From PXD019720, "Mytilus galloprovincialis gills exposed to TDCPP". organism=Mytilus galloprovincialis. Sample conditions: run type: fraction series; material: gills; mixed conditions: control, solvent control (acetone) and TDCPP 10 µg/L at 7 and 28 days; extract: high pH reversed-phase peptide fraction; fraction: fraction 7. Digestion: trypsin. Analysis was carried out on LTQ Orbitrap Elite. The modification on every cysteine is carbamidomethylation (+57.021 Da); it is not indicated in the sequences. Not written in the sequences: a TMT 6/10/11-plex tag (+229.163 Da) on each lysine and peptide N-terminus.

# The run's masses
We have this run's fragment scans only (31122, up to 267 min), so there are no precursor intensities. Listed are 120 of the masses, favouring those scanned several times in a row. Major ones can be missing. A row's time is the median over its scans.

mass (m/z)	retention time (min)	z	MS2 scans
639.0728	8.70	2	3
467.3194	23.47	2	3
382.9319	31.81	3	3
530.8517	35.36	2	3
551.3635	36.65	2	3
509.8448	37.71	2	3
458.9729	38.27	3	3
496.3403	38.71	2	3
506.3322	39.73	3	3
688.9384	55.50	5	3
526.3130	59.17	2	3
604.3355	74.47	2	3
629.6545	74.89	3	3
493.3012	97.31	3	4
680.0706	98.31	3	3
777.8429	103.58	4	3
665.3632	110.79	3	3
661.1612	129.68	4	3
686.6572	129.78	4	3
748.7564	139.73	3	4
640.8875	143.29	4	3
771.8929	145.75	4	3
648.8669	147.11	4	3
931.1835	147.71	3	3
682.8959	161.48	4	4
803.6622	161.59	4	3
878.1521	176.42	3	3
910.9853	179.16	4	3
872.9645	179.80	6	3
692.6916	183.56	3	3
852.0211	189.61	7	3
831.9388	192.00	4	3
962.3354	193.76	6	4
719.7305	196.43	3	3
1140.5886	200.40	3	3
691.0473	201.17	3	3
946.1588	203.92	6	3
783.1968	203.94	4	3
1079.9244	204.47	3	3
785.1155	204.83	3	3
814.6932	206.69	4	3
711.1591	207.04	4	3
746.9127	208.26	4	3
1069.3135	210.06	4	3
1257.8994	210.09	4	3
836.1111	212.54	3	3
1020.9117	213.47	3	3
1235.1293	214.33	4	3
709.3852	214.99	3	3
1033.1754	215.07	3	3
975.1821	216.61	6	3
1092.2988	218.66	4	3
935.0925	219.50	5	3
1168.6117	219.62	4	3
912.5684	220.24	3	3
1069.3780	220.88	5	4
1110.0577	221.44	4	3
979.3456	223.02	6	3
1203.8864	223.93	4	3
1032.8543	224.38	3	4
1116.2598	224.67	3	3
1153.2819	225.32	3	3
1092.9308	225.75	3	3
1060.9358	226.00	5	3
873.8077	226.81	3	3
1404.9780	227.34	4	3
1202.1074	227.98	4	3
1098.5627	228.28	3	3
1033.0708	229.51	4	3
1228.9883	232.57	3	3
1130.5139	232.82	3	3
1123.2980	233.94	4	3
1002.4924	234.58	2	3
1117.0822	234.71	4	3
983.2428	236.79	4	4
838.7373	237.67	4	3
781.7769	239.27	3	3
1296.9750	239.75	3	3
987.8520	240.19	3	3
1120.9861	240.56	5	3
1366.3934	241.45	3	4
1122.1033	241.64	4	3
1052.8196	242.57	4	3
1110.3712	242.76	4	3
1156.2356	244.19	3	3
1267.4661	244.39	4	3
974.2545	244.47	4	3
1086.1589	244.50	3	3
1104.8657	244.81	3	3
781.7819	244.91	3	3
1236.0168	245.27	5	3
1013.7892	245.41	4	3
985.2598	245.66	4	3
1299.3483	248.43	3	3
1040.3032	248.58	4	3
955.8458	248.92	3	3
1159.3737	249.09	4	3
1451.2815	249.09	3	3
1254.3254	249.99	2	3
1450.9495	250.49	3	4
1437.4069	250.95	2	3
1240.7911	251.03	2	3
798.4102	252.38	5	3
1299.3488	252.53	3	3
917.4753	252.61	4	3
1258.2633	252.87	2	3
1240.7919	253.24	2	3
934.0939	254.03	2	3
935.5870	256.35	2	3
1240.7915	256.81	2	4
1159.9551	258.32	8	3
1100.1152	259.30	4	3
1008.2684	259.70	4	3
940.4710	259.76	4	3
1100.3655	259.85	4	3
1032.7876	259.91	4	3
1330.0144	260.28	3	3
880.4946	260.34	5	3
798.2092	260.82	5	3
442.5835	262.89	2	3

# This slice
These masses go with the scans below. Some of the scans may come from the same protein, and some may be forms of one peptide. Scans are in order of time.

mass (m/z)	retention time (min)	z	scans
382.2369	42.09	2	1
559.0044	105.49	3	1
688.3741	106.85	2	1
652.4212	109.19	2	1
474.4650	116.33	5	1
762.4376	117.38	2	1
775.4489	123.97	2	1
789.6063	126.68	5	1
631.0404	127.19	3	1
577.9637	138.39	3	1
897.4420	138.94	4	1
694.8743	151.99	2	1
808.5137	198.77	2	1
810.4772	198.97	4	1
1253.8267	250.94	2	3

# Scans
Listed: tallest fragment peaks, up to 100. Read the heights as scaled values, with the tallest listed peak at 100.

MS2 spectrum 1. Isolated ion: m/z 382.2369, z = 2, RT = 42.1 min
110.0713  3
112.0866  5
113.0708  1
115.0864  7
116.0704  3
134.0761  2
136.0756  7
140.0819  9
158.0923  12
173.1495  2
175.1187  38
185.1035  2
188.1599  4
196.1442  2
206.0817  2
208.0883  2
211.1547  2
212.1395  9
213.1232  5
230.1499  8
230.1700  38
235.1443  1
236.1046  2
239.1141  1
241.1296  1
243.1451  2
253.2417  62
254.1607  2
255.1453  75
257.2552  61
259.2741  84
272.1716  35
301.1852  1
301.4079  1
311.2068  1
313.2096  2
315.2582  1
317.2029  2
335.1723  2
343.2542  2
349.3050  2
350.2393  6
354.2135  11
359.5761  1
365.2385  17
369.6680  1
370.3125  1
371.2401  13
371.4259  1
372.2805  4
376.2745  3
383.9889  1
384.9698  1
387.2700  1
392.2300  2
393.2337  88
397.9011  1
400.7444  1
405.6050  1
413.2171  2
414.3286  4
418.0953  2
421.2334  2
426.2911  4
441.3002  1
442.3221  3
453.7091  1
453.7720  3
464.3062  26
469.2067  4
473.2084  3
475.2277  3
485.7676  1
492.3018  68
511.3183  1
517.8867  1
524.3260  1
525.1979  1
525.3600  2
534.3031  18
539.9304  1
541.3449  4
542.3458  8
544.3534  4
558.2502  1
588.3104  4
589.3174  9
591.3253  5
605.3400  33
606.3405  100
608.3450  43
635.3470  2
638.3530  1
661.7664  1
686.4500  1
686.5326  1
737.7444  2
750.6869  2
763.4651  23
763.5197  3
Proposed sequence: unassigned

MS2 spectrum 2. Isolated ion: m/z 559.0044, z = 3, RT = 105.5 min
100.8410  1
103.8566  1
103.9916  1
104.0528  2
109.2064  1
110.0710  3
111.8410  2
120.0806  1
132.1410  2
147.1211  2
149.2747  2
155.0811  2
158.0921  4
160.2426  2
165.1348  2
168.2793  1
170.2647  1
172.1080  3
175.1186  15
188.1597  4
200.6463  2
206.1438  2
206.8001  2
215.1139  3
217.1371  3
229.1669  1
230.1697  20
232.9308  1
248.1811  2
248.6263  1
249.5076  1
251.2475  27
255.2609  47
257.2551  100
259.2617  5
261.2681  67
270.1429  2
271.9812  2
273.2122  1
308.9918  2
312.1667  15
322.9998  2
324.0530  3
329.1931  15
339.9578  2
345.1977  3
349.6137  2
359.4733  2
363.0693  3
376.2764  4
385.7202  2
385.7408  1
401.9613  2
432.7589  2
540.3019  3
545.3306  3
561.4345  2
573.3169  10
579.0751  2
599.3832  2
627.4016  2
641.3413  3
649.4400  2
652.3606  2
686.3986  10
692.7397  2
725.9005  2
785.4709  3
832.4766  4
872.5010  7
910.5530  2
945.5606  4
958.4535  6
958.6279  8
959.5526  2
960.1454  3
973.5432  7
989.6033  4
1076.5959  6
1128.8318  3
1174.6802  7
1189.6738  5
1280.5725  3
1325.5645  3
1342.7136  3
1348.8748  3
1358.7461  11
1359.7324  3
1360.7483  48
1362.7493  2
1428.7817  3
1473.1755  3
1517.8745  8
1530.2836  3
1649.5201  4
Proposed sequence: DKTSVIMIPGR (confidence 0.99)
From: Short-chain collagen C4-like (MGAL_10B064882, A0A8B6DAM8)
Peak labels:
104.0528  imm(M)
158.0921  y(1)-NH3
175.1186  y(1)
215.1139  y(2)-NH3
230.1697  whole tag
312.1667  y(3)-NH3
329.1931  y(3)
345.1977  b(1)
573.3169  y(5)
686.3986  y(6)
785.4709  y(7)
872.5010  y(8)
973.5432  y(9)
989.6033  b(5)

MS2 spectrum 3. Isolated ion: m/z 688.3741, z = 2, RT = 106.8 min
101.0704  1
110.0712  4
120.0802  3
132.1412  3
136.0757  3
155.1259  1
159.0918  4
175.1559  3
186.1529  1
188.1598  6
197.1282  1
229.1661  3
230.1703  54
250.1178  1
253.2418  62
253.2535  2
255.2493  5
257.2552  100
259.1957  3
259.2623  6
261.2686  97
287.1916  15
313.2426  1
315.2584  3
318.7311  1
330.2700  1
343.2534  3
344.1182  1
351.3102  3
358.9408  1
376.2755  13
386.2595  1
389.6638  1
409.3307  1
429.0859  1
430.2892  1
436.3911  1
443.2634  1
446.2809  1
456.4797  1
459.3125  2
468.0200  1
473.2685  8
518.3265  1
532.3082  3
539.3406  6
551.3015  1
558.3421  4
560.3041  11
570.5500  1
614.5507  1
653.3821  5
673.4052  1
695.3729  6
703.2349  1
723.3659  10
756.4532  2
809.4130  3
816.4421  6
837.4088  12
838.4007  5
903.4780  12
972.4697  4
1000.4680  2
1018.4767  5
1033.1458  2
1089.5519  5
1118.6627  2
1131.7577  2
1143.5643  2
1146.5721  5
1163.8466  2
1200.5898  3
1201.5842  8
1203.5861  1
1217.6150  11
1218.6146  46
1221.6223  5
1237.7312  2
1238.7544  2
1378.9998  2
Proposed sequence: GWSYNYK (confidence 0.99)
From: Uncharacterized protein (MGAL_10B009692, A0A8B6ECT0)
Peak labels:
136.0757  imm(Y)
159.0918  imm(W)
230.1703  whole tag
259.1957  a(1)
287.1916  b(1)
376.2755  y(1)
473.2685  b(2)
532.3082  a(3)
539.3406  y(2)
560.3041  b(3)
653.3821  y(3)
695.3729  a(4)
723.3659  b(4)
809.4130  a(5)
816.4421  y(4)
837.4088  b(5)
903.4780  y(5)
1000.4680  b(6)
1089.5519  y(6)

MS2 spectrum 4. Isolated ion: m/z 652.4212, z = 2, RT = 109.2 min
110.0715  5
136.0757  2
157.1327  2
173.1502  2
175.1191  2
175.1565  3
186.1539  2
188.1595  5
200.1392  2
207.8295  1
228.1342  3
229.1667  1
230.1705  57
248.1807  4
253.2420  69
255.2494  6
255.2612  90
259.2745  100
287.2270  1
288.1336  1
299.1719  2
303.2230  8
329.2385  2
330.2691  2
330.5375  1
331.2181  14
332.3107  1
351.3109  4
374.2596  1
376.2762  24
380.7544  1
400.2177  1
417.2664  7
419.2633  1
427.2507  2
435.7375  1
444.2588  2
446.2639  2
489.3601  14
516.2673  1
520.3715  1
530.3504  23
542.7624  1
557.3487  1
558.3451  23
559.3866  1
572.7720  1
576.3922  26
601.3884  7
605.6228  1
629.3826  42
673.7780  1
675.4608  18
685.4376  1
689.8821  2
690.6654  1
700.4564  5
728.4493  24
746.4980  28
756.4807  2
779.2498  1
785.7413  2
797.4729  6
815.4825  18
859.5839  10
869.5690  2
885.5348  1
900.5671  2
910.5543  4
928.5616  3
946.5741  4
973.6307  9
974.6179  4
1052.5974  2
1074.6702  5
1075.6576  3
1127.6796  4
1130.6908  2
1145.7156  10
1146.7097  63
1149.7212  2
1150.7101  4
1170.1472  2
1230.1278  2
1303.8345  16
Proposed sequence: TNIAVSLK (confidence 0.99)
From: Copper transport protein ATOX1 (MGAL_10B009303, A0A8B6D2Y5)
Peak labels:
230.1705  whole tag
299.1719  int NIA
303.2230  a(1)
331.2181  b(1)
376.2762  y(1)
417.2664  a(2)
427.2507  b(2)-H2O
489.3601  y(2)
530.3504  a(3)
558.3451  b(3)
576.3922  y(3)
601.3884  a(4)
629.3826  b(4)
675.4608  y(4)
700.4564  a(5)
728.4493  b(5)
746.4980  y(5)
797.4729  b(6)-H2O
815.4825  b(6)
859.5839  y(6)
900.5671  a(7)
910.5543  b(7)-H2O
928.5616  b(7)
973.6307  y(7)
1303.8345  prec

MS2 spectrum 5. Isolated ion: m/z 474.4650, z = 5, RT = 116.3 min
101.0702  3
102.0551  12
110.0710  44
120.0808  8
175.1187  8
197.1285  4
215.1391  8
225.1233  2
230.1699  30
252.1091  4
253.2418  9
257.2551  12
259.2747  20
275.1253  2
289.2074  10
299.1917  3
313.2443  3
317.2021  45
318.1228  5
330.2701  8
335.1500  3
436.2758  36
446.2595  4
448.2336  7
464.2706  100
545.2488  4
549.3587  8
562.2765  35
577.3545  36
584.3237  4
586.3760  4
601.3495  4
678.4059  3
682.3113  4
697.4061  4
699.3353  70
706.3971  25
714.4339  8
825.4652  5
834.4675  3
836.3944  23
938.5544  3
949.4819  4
Proposed sequence: SFIELQDKLHHNLCR (confidence 0.99)
From: Phenylalanyl-tRNA synthetase beta chain (MGAL_10B005185, A0A8B6HDM8)
Peak labels:
101.0702  imm(Q)
102.0551  imm(E)
110.0710  imm(H)
120.0808  imm(F)
175.1187  y(1)
230.1699  whole tag
252.1091  int HN
275.1253  int HH
289.2074  a(1)
317.2021  b(1)
318.1228  y(2)-NH3
335.1500  y(2)
436.2758  a(2)
446.2595  b(2)-H2O
448.2336  y(3)
464.2706  b(2)
545.2488  y(4)-NH3
549.3587  a(3)
562.2765  y(4)
577.3545  b(3)
586.3760  int DKL
601.3495  int QDK
678.4059  a(4)
682.3113  y(5)-NH3
699.3353  y(5)
706.3971  b(4)
714.4339  int LQDK
836.3944  y(6)
949.4819  y(7)

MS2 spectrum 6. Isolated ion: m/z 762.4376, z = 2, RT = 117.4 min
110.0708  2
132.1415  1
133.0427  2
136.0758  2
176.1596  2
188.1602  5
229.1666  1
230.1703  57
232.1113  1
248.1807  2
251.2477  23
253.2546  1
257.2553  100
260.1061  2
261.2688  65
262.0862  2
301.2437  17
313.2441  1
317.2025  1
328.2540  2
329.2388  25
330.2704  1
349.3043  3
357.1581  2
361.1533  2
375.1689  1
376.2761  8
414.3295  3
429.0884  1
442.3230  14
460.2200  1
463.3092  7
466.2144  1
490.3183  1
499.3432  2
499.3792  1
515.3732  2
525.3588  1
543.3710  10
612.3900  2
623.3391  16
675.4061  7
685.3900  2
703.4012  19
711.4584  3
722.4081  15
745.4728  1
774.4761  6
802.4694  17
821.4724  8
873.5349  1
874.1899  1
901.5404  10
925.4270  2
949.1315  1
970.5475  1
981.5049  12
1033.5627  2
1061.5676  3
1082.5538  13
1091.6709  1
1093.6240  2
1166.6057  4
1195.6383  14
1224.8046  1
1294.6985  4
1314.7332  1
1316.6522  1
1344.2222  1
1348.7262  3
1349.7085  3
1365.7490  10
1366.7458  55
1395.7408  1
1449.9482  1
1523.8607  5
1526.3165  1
Proposed sequence: VLTCVVCSK (confidence 0.99)
From: Short-chain collagen C4-like (MGAL_10B064882, A0A8B6DAM8)
Peak labels:
133.0427  imm(C(cam))
230.1703  whole tag
301.2437  a(1)
329.2388  b(1)
357.1581  int LTC-H2O
361.1533  int TCV
375.1689  int LTC
376.2761  y(1)
414.3295  a(2)
442.3230  b(2)
460.2200  int TCVV
463.3092  y(2)
515.3732  a(3)
525.3588  b(3)-H2O
543.3710  b(3)
623.3391  y(3)
675.4061  a(4)
685.3900  b(4)-H2O
703.4012  b(4)
722.4081  y(4)
774.4761  a(5)
802.4694  b(5)
821.4724  y(5)
901.5404  b(6)
981.5049  y(6)
1061.5676  b(7)
1082.5538  y(7)
1195.6383  y(8)
1523.8607  prec

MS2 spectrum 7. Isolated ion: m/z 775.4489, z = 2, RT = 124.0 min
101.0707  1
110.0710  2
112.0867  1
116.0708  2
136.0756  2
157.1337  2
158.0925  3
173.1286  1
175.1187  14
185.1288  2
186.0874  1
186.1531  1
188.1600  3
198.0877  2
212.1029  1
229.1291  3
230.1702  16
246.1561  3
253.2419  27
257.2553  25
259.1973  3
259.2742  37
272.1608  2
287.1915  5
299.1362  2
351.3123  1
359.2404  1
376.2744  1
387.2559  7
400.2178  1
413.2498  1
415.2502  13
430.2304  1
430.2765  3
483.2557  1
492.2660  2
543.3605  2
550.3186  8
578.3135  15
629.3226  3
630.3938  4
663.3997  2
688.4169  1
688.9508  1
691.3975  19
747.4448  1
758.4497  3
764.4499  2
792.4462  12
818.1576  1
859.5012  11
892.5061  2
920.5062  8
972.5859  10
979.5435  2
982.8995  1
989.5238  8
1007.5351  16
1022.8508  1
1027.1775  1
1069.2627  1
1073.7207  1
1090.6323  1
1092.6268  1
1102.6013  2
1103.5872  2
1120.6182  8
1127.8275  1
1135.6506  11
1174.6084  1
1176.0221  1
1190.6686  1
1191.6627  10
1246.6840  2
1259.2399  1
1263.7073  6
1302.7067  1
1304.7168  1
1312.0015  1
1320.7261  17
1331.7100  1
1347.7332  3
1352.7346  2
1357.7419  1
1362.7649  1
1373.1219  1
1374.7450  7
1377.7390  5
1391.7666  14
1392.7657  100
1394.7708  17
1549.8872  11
Proposed sequence: GQYLTQSLAIAR (confidence 0.99)
From: Prostaglandin-H2 D-isomerase / glutathione transferase (MGAL_10B019345, A0A8B6GEG5)
Peak labels:
101.0707  imm(Q)
112.0867  imm(R-NH3)
136.0756  imm(Y)
158.0925  y(1)-NH3
175.1187  y(1)
229.1291  y(2)-NH3
230.1702  whole tag
246.1561  y(2)
259.1973  a(1)
272.1608  int SLA
287.1915  b(1)
359.2404  y(3)
387.2559  a(2)
400.2178  int QSLA
413.2498  y(4)-NH3
415.2502  b(2)
430.2304  int LTQS
430.2765  y(4)
543.3605  y(5)
550.3186  a(3)
578.3135  b(3)
630.3938  y(6)
663.3997  a(4)
691.3975  b(4)
758.4497  y(7)
764.4499  a(5)
792.4462  b(5)
859.5012  y(8)
892.5061  a(6)
920.5062  b(6)
972.5859  y(9)
979.5435  a(7)
989.5238  b(7)-H2O
1007.5351  b(7)
1092.6268  a(8)
1102.6013  b(8)-H2O
1103.5872  b(8)-NH3
1120.6182  b(8)
1135.6506  y(10)
1191.6627  b(9)
1246.6840  y(11)-NH3
1263.7073  y(11)
1549.8872  prec

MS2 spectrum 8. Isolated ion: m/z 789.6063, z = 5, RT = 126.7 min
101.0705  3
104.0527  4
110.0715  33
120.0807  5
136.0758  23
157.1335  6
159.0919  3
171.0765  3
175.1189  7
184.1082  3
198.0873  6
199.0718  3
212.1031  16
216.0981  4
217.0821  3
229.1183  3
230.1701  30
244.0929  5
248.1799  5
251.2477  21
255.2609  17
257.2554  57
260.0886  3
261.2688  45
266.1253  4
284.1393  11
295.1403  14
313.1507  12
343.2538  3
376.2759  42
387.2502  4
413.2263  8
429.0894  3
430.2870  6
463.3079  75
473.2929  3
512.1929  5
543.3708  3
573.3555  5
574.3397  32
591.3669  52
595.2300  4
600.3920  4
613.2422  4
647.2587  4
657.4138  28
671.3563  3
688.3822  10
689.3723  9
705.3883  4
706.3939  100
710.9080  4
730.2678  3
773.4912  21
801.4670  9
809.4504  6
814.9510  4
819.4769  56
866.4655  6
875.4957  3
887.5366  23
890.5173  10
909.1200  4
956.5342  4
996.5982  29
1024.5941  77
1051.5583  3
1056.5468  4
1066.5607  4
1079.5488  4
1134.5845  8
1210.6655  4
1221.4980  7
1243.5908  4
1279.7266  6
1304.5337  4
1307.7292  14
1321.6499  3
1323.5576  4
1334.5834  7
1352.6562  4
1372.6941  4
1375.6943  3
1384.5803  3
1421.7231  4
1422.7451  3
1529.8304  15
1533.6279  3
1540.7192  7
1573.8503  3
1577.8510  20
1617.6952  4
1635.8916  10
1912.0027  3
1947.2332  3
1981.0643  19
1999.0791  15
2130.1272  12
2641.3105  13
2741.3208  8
Proposed sequence: KADNHPWLGGTIYSMHQMDTPNTALDQSK (confidence 0.99)
From: Short-chain collagen C4-like (MGAL_10B064882, A0A8B6DAM8)
Peak labels:
101.0705  imm(Q)
104.0527  imm(M)
110.0715  imm(H)
136.0758  imm(Y)
159.0919  imm(W)
184.1082  int PN-CO
198.0873  int NT-H2O
199.0718  int DT-H2O
212.1031  int PN
216.0981  int NT
217.0821  int DT
229.1183  int LD
230.1701  whole tag
244.0929  int DQ
266.1253  int HQ
284.1393  int PW
295.1403  int TPN-H2O
313.1507  int TPN
376.2759  y(1)
387.2502  b(3) 2+
463.3079  y(2)
512.1929  int HQMD
573.3555  y(3)-H2O
574.3397  y(3)-NH3
591.3669  y(3)
688.3822  y(4)-H2O
689.3723  y(4)-NH3
706.3939  y(4)
710.9080  b(8) 2+
773.4912  b(3)
801.4670  y(5)-H2O
809.4504  b(11)-H2O 2+
819.4769  y(5)
887.5366  b(4)
890.5173  y(6)
956.5342  b(13) 2+
996.5982  a(5)
1024.5941  b(5)
1279.7266  a(7)
1307.7292  b(7)
1635.8916  b(11)
1981.0643  b(14)-H2O
1999.0791  b(14)
2130.1272  b(15)
2641.3105  b(19)

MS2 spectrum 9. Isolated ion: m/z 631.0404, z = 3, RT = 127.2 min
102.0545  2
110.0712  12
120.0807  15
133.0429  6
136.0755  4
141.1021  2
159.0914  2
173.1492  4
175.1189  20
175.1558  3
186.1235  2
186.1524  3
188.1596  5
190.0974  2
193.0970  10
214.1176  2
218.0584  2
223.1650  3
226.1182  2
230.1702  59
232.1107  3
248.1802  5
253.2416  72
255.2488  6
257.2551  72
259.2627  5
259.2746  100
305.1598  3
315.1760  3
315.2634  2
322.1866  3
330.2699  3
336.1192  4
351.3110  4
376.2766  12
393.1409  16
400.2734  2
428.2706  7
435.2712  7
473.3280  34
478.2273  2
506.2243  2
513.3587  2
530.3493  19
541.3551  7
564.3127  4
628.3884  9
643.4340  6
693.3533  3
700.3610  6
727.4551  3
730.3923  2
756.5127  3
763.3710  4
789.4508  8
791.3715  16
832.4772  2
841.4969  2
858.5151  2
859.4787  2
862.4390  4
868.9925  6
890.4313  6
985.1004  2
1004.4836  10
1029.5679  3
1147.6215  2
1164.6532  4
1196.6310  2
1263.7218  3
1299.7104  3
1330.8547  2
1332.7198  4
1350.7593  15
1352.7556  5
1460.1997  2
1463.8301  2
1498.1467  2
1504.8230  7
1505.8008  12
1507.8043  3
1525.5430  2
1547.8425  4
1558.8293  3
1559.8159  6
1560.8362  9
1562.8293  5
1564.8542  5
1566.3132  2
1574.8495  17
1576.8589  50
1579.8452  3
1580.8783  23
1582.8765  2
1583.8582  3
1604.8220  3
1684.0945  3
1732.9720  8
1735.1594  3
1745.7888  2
Proposed sequence: PTISVNKEELFR (confidence 0.90)
From: Phenylalanyl-tRNA synthetase beta chain (MGAL_10B005185, A0A8B6HDM8)
Peak labels:
102.0545  imm(E)
120.0807  imm(F)
175.1189  y(1)
230.1702  whole tag
305.1598  y(2)-NH3
322.1866  y(2)
400.2734  a(2)
428.2706  b(2)
435.2712  y(3)
513.3587  a(3)
541.3551  b(3)
564.3127  y(4)
628.3884  b(4)
693.3533  y(5)
727.4551  b(5)
841.4969  b(6)
1147.6215  y(7)-NH3
1164.6532  y(7)
1263.7218  y(8)
1350.7593  y(9)
1463.8301  y(10)

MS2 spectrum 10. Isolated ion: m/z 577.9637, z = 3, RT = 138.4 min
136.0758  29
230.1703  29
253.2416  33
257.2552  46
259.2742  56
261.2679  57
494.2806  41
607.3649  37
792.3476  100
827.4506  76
Proposed sequence: YTLYGIPCTVCR (confidence 0.90)
From: Short-chain collagen C4-like (MGAL_10B064882, A0A8B6DAM8)
Peak labels:
136.0758  imm(Y)
230.1703  whole tag
494.2806  b(2)
607.3649  b(3)
792.3476  y(6)
827.4506  b(5)

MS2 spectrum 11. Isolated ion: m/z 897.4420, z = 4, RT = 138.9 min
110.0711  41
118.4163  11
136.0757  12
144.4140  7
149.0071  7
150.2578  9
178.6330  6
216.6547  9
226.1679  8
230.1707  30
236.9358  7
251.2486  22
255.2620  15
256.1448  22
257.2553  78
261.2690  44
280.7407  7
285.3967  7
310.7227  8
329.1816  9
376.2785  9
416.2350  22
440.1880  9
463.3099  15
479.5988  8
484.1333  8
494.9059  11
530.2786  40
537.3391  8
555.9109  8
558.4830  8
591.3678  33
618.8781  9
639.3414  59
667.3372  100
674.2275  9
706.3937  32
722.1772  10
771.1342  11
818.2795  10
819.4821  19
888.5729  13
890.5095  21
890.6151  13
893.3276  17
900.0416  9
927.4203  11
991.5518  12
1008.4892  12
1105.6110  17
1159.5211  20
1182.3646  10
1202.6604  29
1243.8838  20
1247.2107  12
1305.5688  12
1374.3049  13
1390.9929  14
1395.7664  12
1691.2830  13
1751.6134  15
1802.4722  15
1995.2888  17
Compared with scan 8, this peptide measures about 357.26 Da lighter. Recurring here: that scan's y(1), y(2), y(3), y(4), y(5) and y(6). Moved by the same mass: that scan's b(3) to 416.2350 (b(2) here), b(4) to 530.2786 (b(3) here), b(5) to 667.3372 (b(4) here).
Proposed sequence: ADNHPWLGGTIYSMHQMDTPNTALDQSK (confidence 0.90)
From: Short-chain collagen C4-like (MGAL_10B064882, A0A8B6DAM8)
Peak labels:
110.0711  imm(H)
136.0757  imm(Y)
230.1707  whole tag
329.1816  int LGGT
376.2785  y(1)
416.2350  b(2)
463.3099  y(2)
530.2786  b(3)
591.3678  y(3)
639.3414  a(4)
667.3372  b(4)
706.3937  y(4)
819.4821  y(5)
890.5095  y(6)
991.5518  y(7)
1105.6110  y(8)
1202.6604  y(9)

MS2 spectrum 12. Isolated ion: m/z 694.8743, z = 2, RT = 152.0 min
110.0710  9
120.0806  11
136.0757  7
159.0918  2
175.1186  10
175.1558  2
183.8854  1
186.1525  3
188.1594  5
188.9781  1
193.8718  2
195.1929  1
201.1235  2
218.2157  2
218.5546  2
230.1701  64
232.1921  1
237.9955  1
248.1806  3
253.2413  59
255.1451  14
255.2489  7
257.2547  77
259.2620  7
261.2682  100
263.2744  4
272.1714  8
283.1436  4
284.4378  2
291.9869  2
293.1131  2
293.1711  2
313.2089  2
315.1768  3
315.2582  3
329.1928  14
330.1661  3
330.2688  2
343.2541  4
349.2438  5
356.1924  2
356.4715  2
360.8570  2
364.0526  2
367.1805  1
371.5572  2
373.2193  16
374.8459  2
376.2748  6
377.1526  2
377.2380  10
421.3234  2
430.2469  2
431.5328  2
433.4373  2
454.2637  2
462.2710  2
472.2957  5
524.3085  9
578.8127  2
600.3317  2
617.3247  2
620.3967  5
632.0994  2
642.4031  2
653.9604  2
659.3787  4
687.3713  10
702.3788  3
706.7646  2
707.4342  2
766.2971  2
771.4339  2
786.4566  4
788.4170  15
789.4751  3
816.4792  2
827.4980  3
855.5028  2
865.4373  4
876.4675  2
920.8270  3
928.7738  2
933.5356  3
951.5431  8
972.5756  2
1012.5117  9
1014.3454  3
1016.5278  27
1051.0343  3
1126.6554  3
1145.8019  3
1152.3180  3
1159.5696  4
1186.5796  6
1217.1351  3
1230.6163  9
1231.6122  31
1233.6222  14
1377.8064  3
Proposed sequence: FFYTLDTPR (confidence 0.99)
From: Sorting nexin-9/18/33 (MGAL_10B025946, A0A8B6FJP1)
Peak labels:
120.0806  imm(F)
136.0757  imm(Y)
175.1186  y(1)
230.1701  whole tag
255.1451  y(2)-NH3
272.1714  y(2)
330.1661  int TLD
349.2438  a(1)
356.1924  y(3)-NH3
373.2193  y(3)
377.2380  b(1)
524.3085  b(2)
659.3787  a(3)
687.3713  b(3)
702.3788  y(6)
788.4170  b(4)
865.4373  y(7)
1012.5117  y(8)
1016.5278  b(6)

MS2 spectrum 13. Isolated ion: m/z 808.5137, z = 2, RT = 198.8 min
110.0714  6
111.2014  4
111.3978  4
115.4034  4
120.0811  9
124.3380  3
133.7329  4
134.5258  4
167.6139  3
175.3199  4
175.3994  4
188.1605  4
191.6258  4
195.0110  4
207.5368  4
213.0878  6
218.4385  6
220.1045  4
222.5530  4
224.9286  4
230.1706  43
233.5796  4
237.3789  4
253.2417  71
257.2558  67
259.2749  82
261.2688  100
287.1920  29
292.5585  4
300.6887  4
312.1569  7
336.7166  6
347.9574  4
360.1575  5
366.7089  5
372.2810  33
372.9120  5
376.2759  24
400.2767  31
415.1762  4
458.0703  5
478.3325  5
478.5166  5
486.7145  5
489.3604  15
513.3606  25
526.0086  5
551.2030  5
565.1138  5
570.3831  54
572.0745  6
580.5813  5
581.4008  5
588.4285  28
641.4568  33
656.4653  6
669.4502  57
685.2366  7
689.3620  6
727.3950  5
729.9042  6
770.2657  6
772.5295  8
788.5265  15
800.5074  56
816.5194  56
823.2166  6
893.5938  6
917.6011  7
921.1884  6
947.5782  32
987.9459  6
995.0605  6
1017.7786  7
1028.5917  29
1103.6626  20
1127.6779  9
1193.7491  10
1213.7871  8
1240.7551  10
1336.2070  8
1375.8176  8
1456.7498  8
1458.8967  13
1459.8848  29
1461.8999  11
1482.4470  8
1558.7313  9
Proposed sequence: GILGVFPDVLK (confidence 0.99)
From: Sorting nexin-9/18/33 (MGAL_10B025946, A0A8B6FJP1)
Peak labels:
120.0811  imm(F)
230.1706  whole tag
287.1920  b(1)
312.1569  int PDV
360.1575  int FPD
372.2810  a(2)
376.2759  y(1)
400.2767  b(2)
489.3604  y(2)
513.3606  b(3)
570.3831  b(4)
588.4285  y(3)
641.4568  a(5)
669.4502  b(5)
788.5265  a(6)
800.5074  y(5)
816.5194  b(6)
947.5782  y(6)
1028.5917  b(8)
1103.6626  y(8)
1127.6779  b(9)
1240.7551  b(10)

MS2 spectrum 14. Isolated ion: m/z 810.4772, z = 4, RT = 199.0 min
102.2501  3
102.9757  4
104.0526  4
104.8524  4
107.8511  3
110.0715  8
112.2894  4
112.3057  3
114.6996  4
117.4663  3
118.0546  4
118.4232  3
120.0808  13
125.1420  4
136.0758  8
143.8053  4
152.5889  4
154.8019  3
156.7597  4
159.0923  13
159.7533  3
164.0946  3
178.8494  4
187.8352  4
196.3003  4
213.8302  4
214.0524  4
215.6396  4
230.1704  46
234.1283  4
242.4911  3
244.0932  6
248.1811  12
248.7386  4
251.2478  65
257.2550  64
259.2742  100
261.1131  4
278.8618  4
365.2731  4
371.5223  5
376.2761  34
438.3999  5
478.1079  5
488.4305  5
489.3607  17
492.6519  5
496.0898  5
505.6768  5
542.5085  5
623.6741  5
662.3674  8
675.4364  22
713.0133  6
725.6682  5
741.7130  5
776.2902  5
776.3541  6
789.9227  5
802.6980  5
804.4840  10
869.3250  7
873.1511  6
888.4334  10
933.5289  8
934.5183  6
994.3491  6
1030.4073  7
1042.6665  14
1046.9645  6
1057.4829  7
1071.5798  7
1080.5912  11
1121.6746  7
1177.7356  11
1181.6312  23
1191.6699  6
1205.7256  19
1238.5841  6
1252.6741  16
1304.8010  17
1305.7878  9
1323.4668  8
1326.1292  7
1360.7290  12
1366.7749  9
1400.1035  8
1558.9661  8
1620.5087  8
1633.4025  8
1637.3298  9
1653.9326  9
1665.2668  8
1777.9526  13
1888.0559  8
Proposed sequence: KVLNEYVPDKLATFEEWLK (confidence 0.99)
From: Prostaglandin-H2 D-isomerase / glutathione transferase (MGAL_10B019345, A0A8B6GEG5)
Peak labels:
120.0808  imm(F)
136.0758  imm(Y)
159.0923  imm(W)
230.1704  whole tag
376.2761  y(1)
489.3607  y(2)
675.4364  y(3)
804.4840  y(4)
933.5289  y(5)
1042.6665  b(5)
1080.5912  y(6)
1177.7356  a(6)
1181.6312  y(7)
1205.7256  b(6)
1252.6741  y(8)
1304.8010  b(7)
1366.7749  b(17)-H2O 2+

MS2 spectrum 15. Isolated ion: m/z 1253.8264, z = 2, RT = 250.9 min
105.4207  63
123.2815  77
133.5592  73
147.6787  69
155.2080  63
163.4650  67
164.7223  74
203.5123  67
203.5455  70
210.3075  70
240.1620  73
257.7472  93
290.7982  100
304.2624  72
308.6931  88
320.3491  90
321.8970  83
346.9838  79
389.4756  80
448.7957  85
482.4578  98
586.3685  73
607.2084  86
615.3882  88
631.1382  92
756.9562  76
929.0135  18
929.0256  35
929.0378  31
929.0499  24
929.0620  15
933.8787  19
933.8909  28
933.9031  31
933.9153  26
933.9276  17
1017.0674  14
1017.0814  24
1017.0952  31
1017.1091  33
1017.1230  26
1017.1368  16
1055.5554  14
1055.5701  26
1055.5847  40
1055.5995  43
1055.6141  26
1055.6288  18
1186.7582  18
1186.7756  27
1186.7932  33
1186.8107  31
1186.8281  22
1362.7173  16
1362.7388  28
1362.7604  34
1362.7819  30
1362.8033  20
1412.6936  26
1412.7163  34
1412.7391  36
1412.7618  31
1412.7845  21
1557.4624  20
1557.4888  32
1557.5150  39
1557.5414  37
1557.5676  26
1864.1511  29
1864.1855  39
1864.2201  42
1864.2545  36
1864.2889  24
Proposed sequence: no reliable match

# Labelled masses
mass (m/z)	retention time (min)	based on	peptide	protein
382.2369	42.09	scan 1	unknown	-
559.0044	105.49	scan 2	DKTSVIMIPGR	Short-chain collagen C4-like (A0A8B6DAM8)
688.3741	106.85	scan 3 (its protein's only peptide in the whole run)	GWSYNYK	Uncharacterized protein (A0A8B6ECT0) (rests on one peptide)
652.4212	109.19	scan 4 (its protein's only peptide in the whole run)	TNIAVSLK	Copper transport protein ATOX1 (A0A8B6D2Y5) (rests on one peptide)
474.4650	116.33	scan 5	SFIELQDKLHHNLCR	Phenylalanyl-tRNA synthetase beta chain (A0A8B6HDM8)
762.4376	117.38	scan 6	VLTCVVCSK	Short-chain collagen C4-like (A0A8B6DAM8)
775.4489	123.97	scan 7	GQYLTQSLAIAR	Prostaglandin-H2 D-isomerase / glutathione transferase (A0A8B6GEG5)
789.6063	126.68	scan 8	KADNHPWLGGTIYSMHQMDTPNTALDQSK	Short-chain collagen C4-like (A0A8B6DAM8)
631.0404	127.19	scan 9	PTISVNKEELFR	Phenylalanyl-tRNA synthetase beta chain (A0A8B6HDM8)
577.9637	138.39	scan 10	YTLYGIPCTVCR	Short-chain collagen C4-like (A0A8B6DAM8)
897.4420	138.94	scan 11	ADNHPWLGGTIYSMHQMDTPNTALDQSK	Short-chain collagen C4-like (A0A8B6DAM8)
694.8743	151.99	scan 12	FFYTLDTPR	Sorting nexin-9/18/33 (A0A8B6FJP1)
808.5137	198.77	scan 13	GILGVFPDVLK	Sorting nexin-9/18/33 (A0A8B6FJP1)
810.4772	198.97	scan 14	KVLNEYVPDKLATFEEWLK	Prostaglandin-H2 D-isomerase / glutathione transferase (A0A8B6GEG5)
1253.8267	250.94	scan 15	unknown	-

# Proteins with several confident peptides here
- Scans 2, 6, 8, 10 and 11: 5 peptides of Short-chain collagen C4-like (MGAL_10B064882, A0A8B6DAM8). These scans cover residues 103-143, 146-156 and 227-235 of its 235 residues.
- Scans 5 and 9: 2 peptides of Phenylalanyl-tRNA synthetase beta chain (MGAL_10B005185, A0A8B6HDM8). These scans cover residues 2-13 and 127-141 of its 206 residues.
- Scans 7 and 14: 2 peptides of Prostaglandin-H2 D-isomerase / glutathione transferase (MGAL_10B019345, A0A8B6GEG5). These scans cover residues 58-69 and 120-138 of its 205 residues.
- Scans 12 and 13: 2 peptides of Sorting nexin-9/18/33 (MGAL_10B025946, A0A8B6FJP1). These scans cover residues 354-362 and 473-483 of its 570 residues.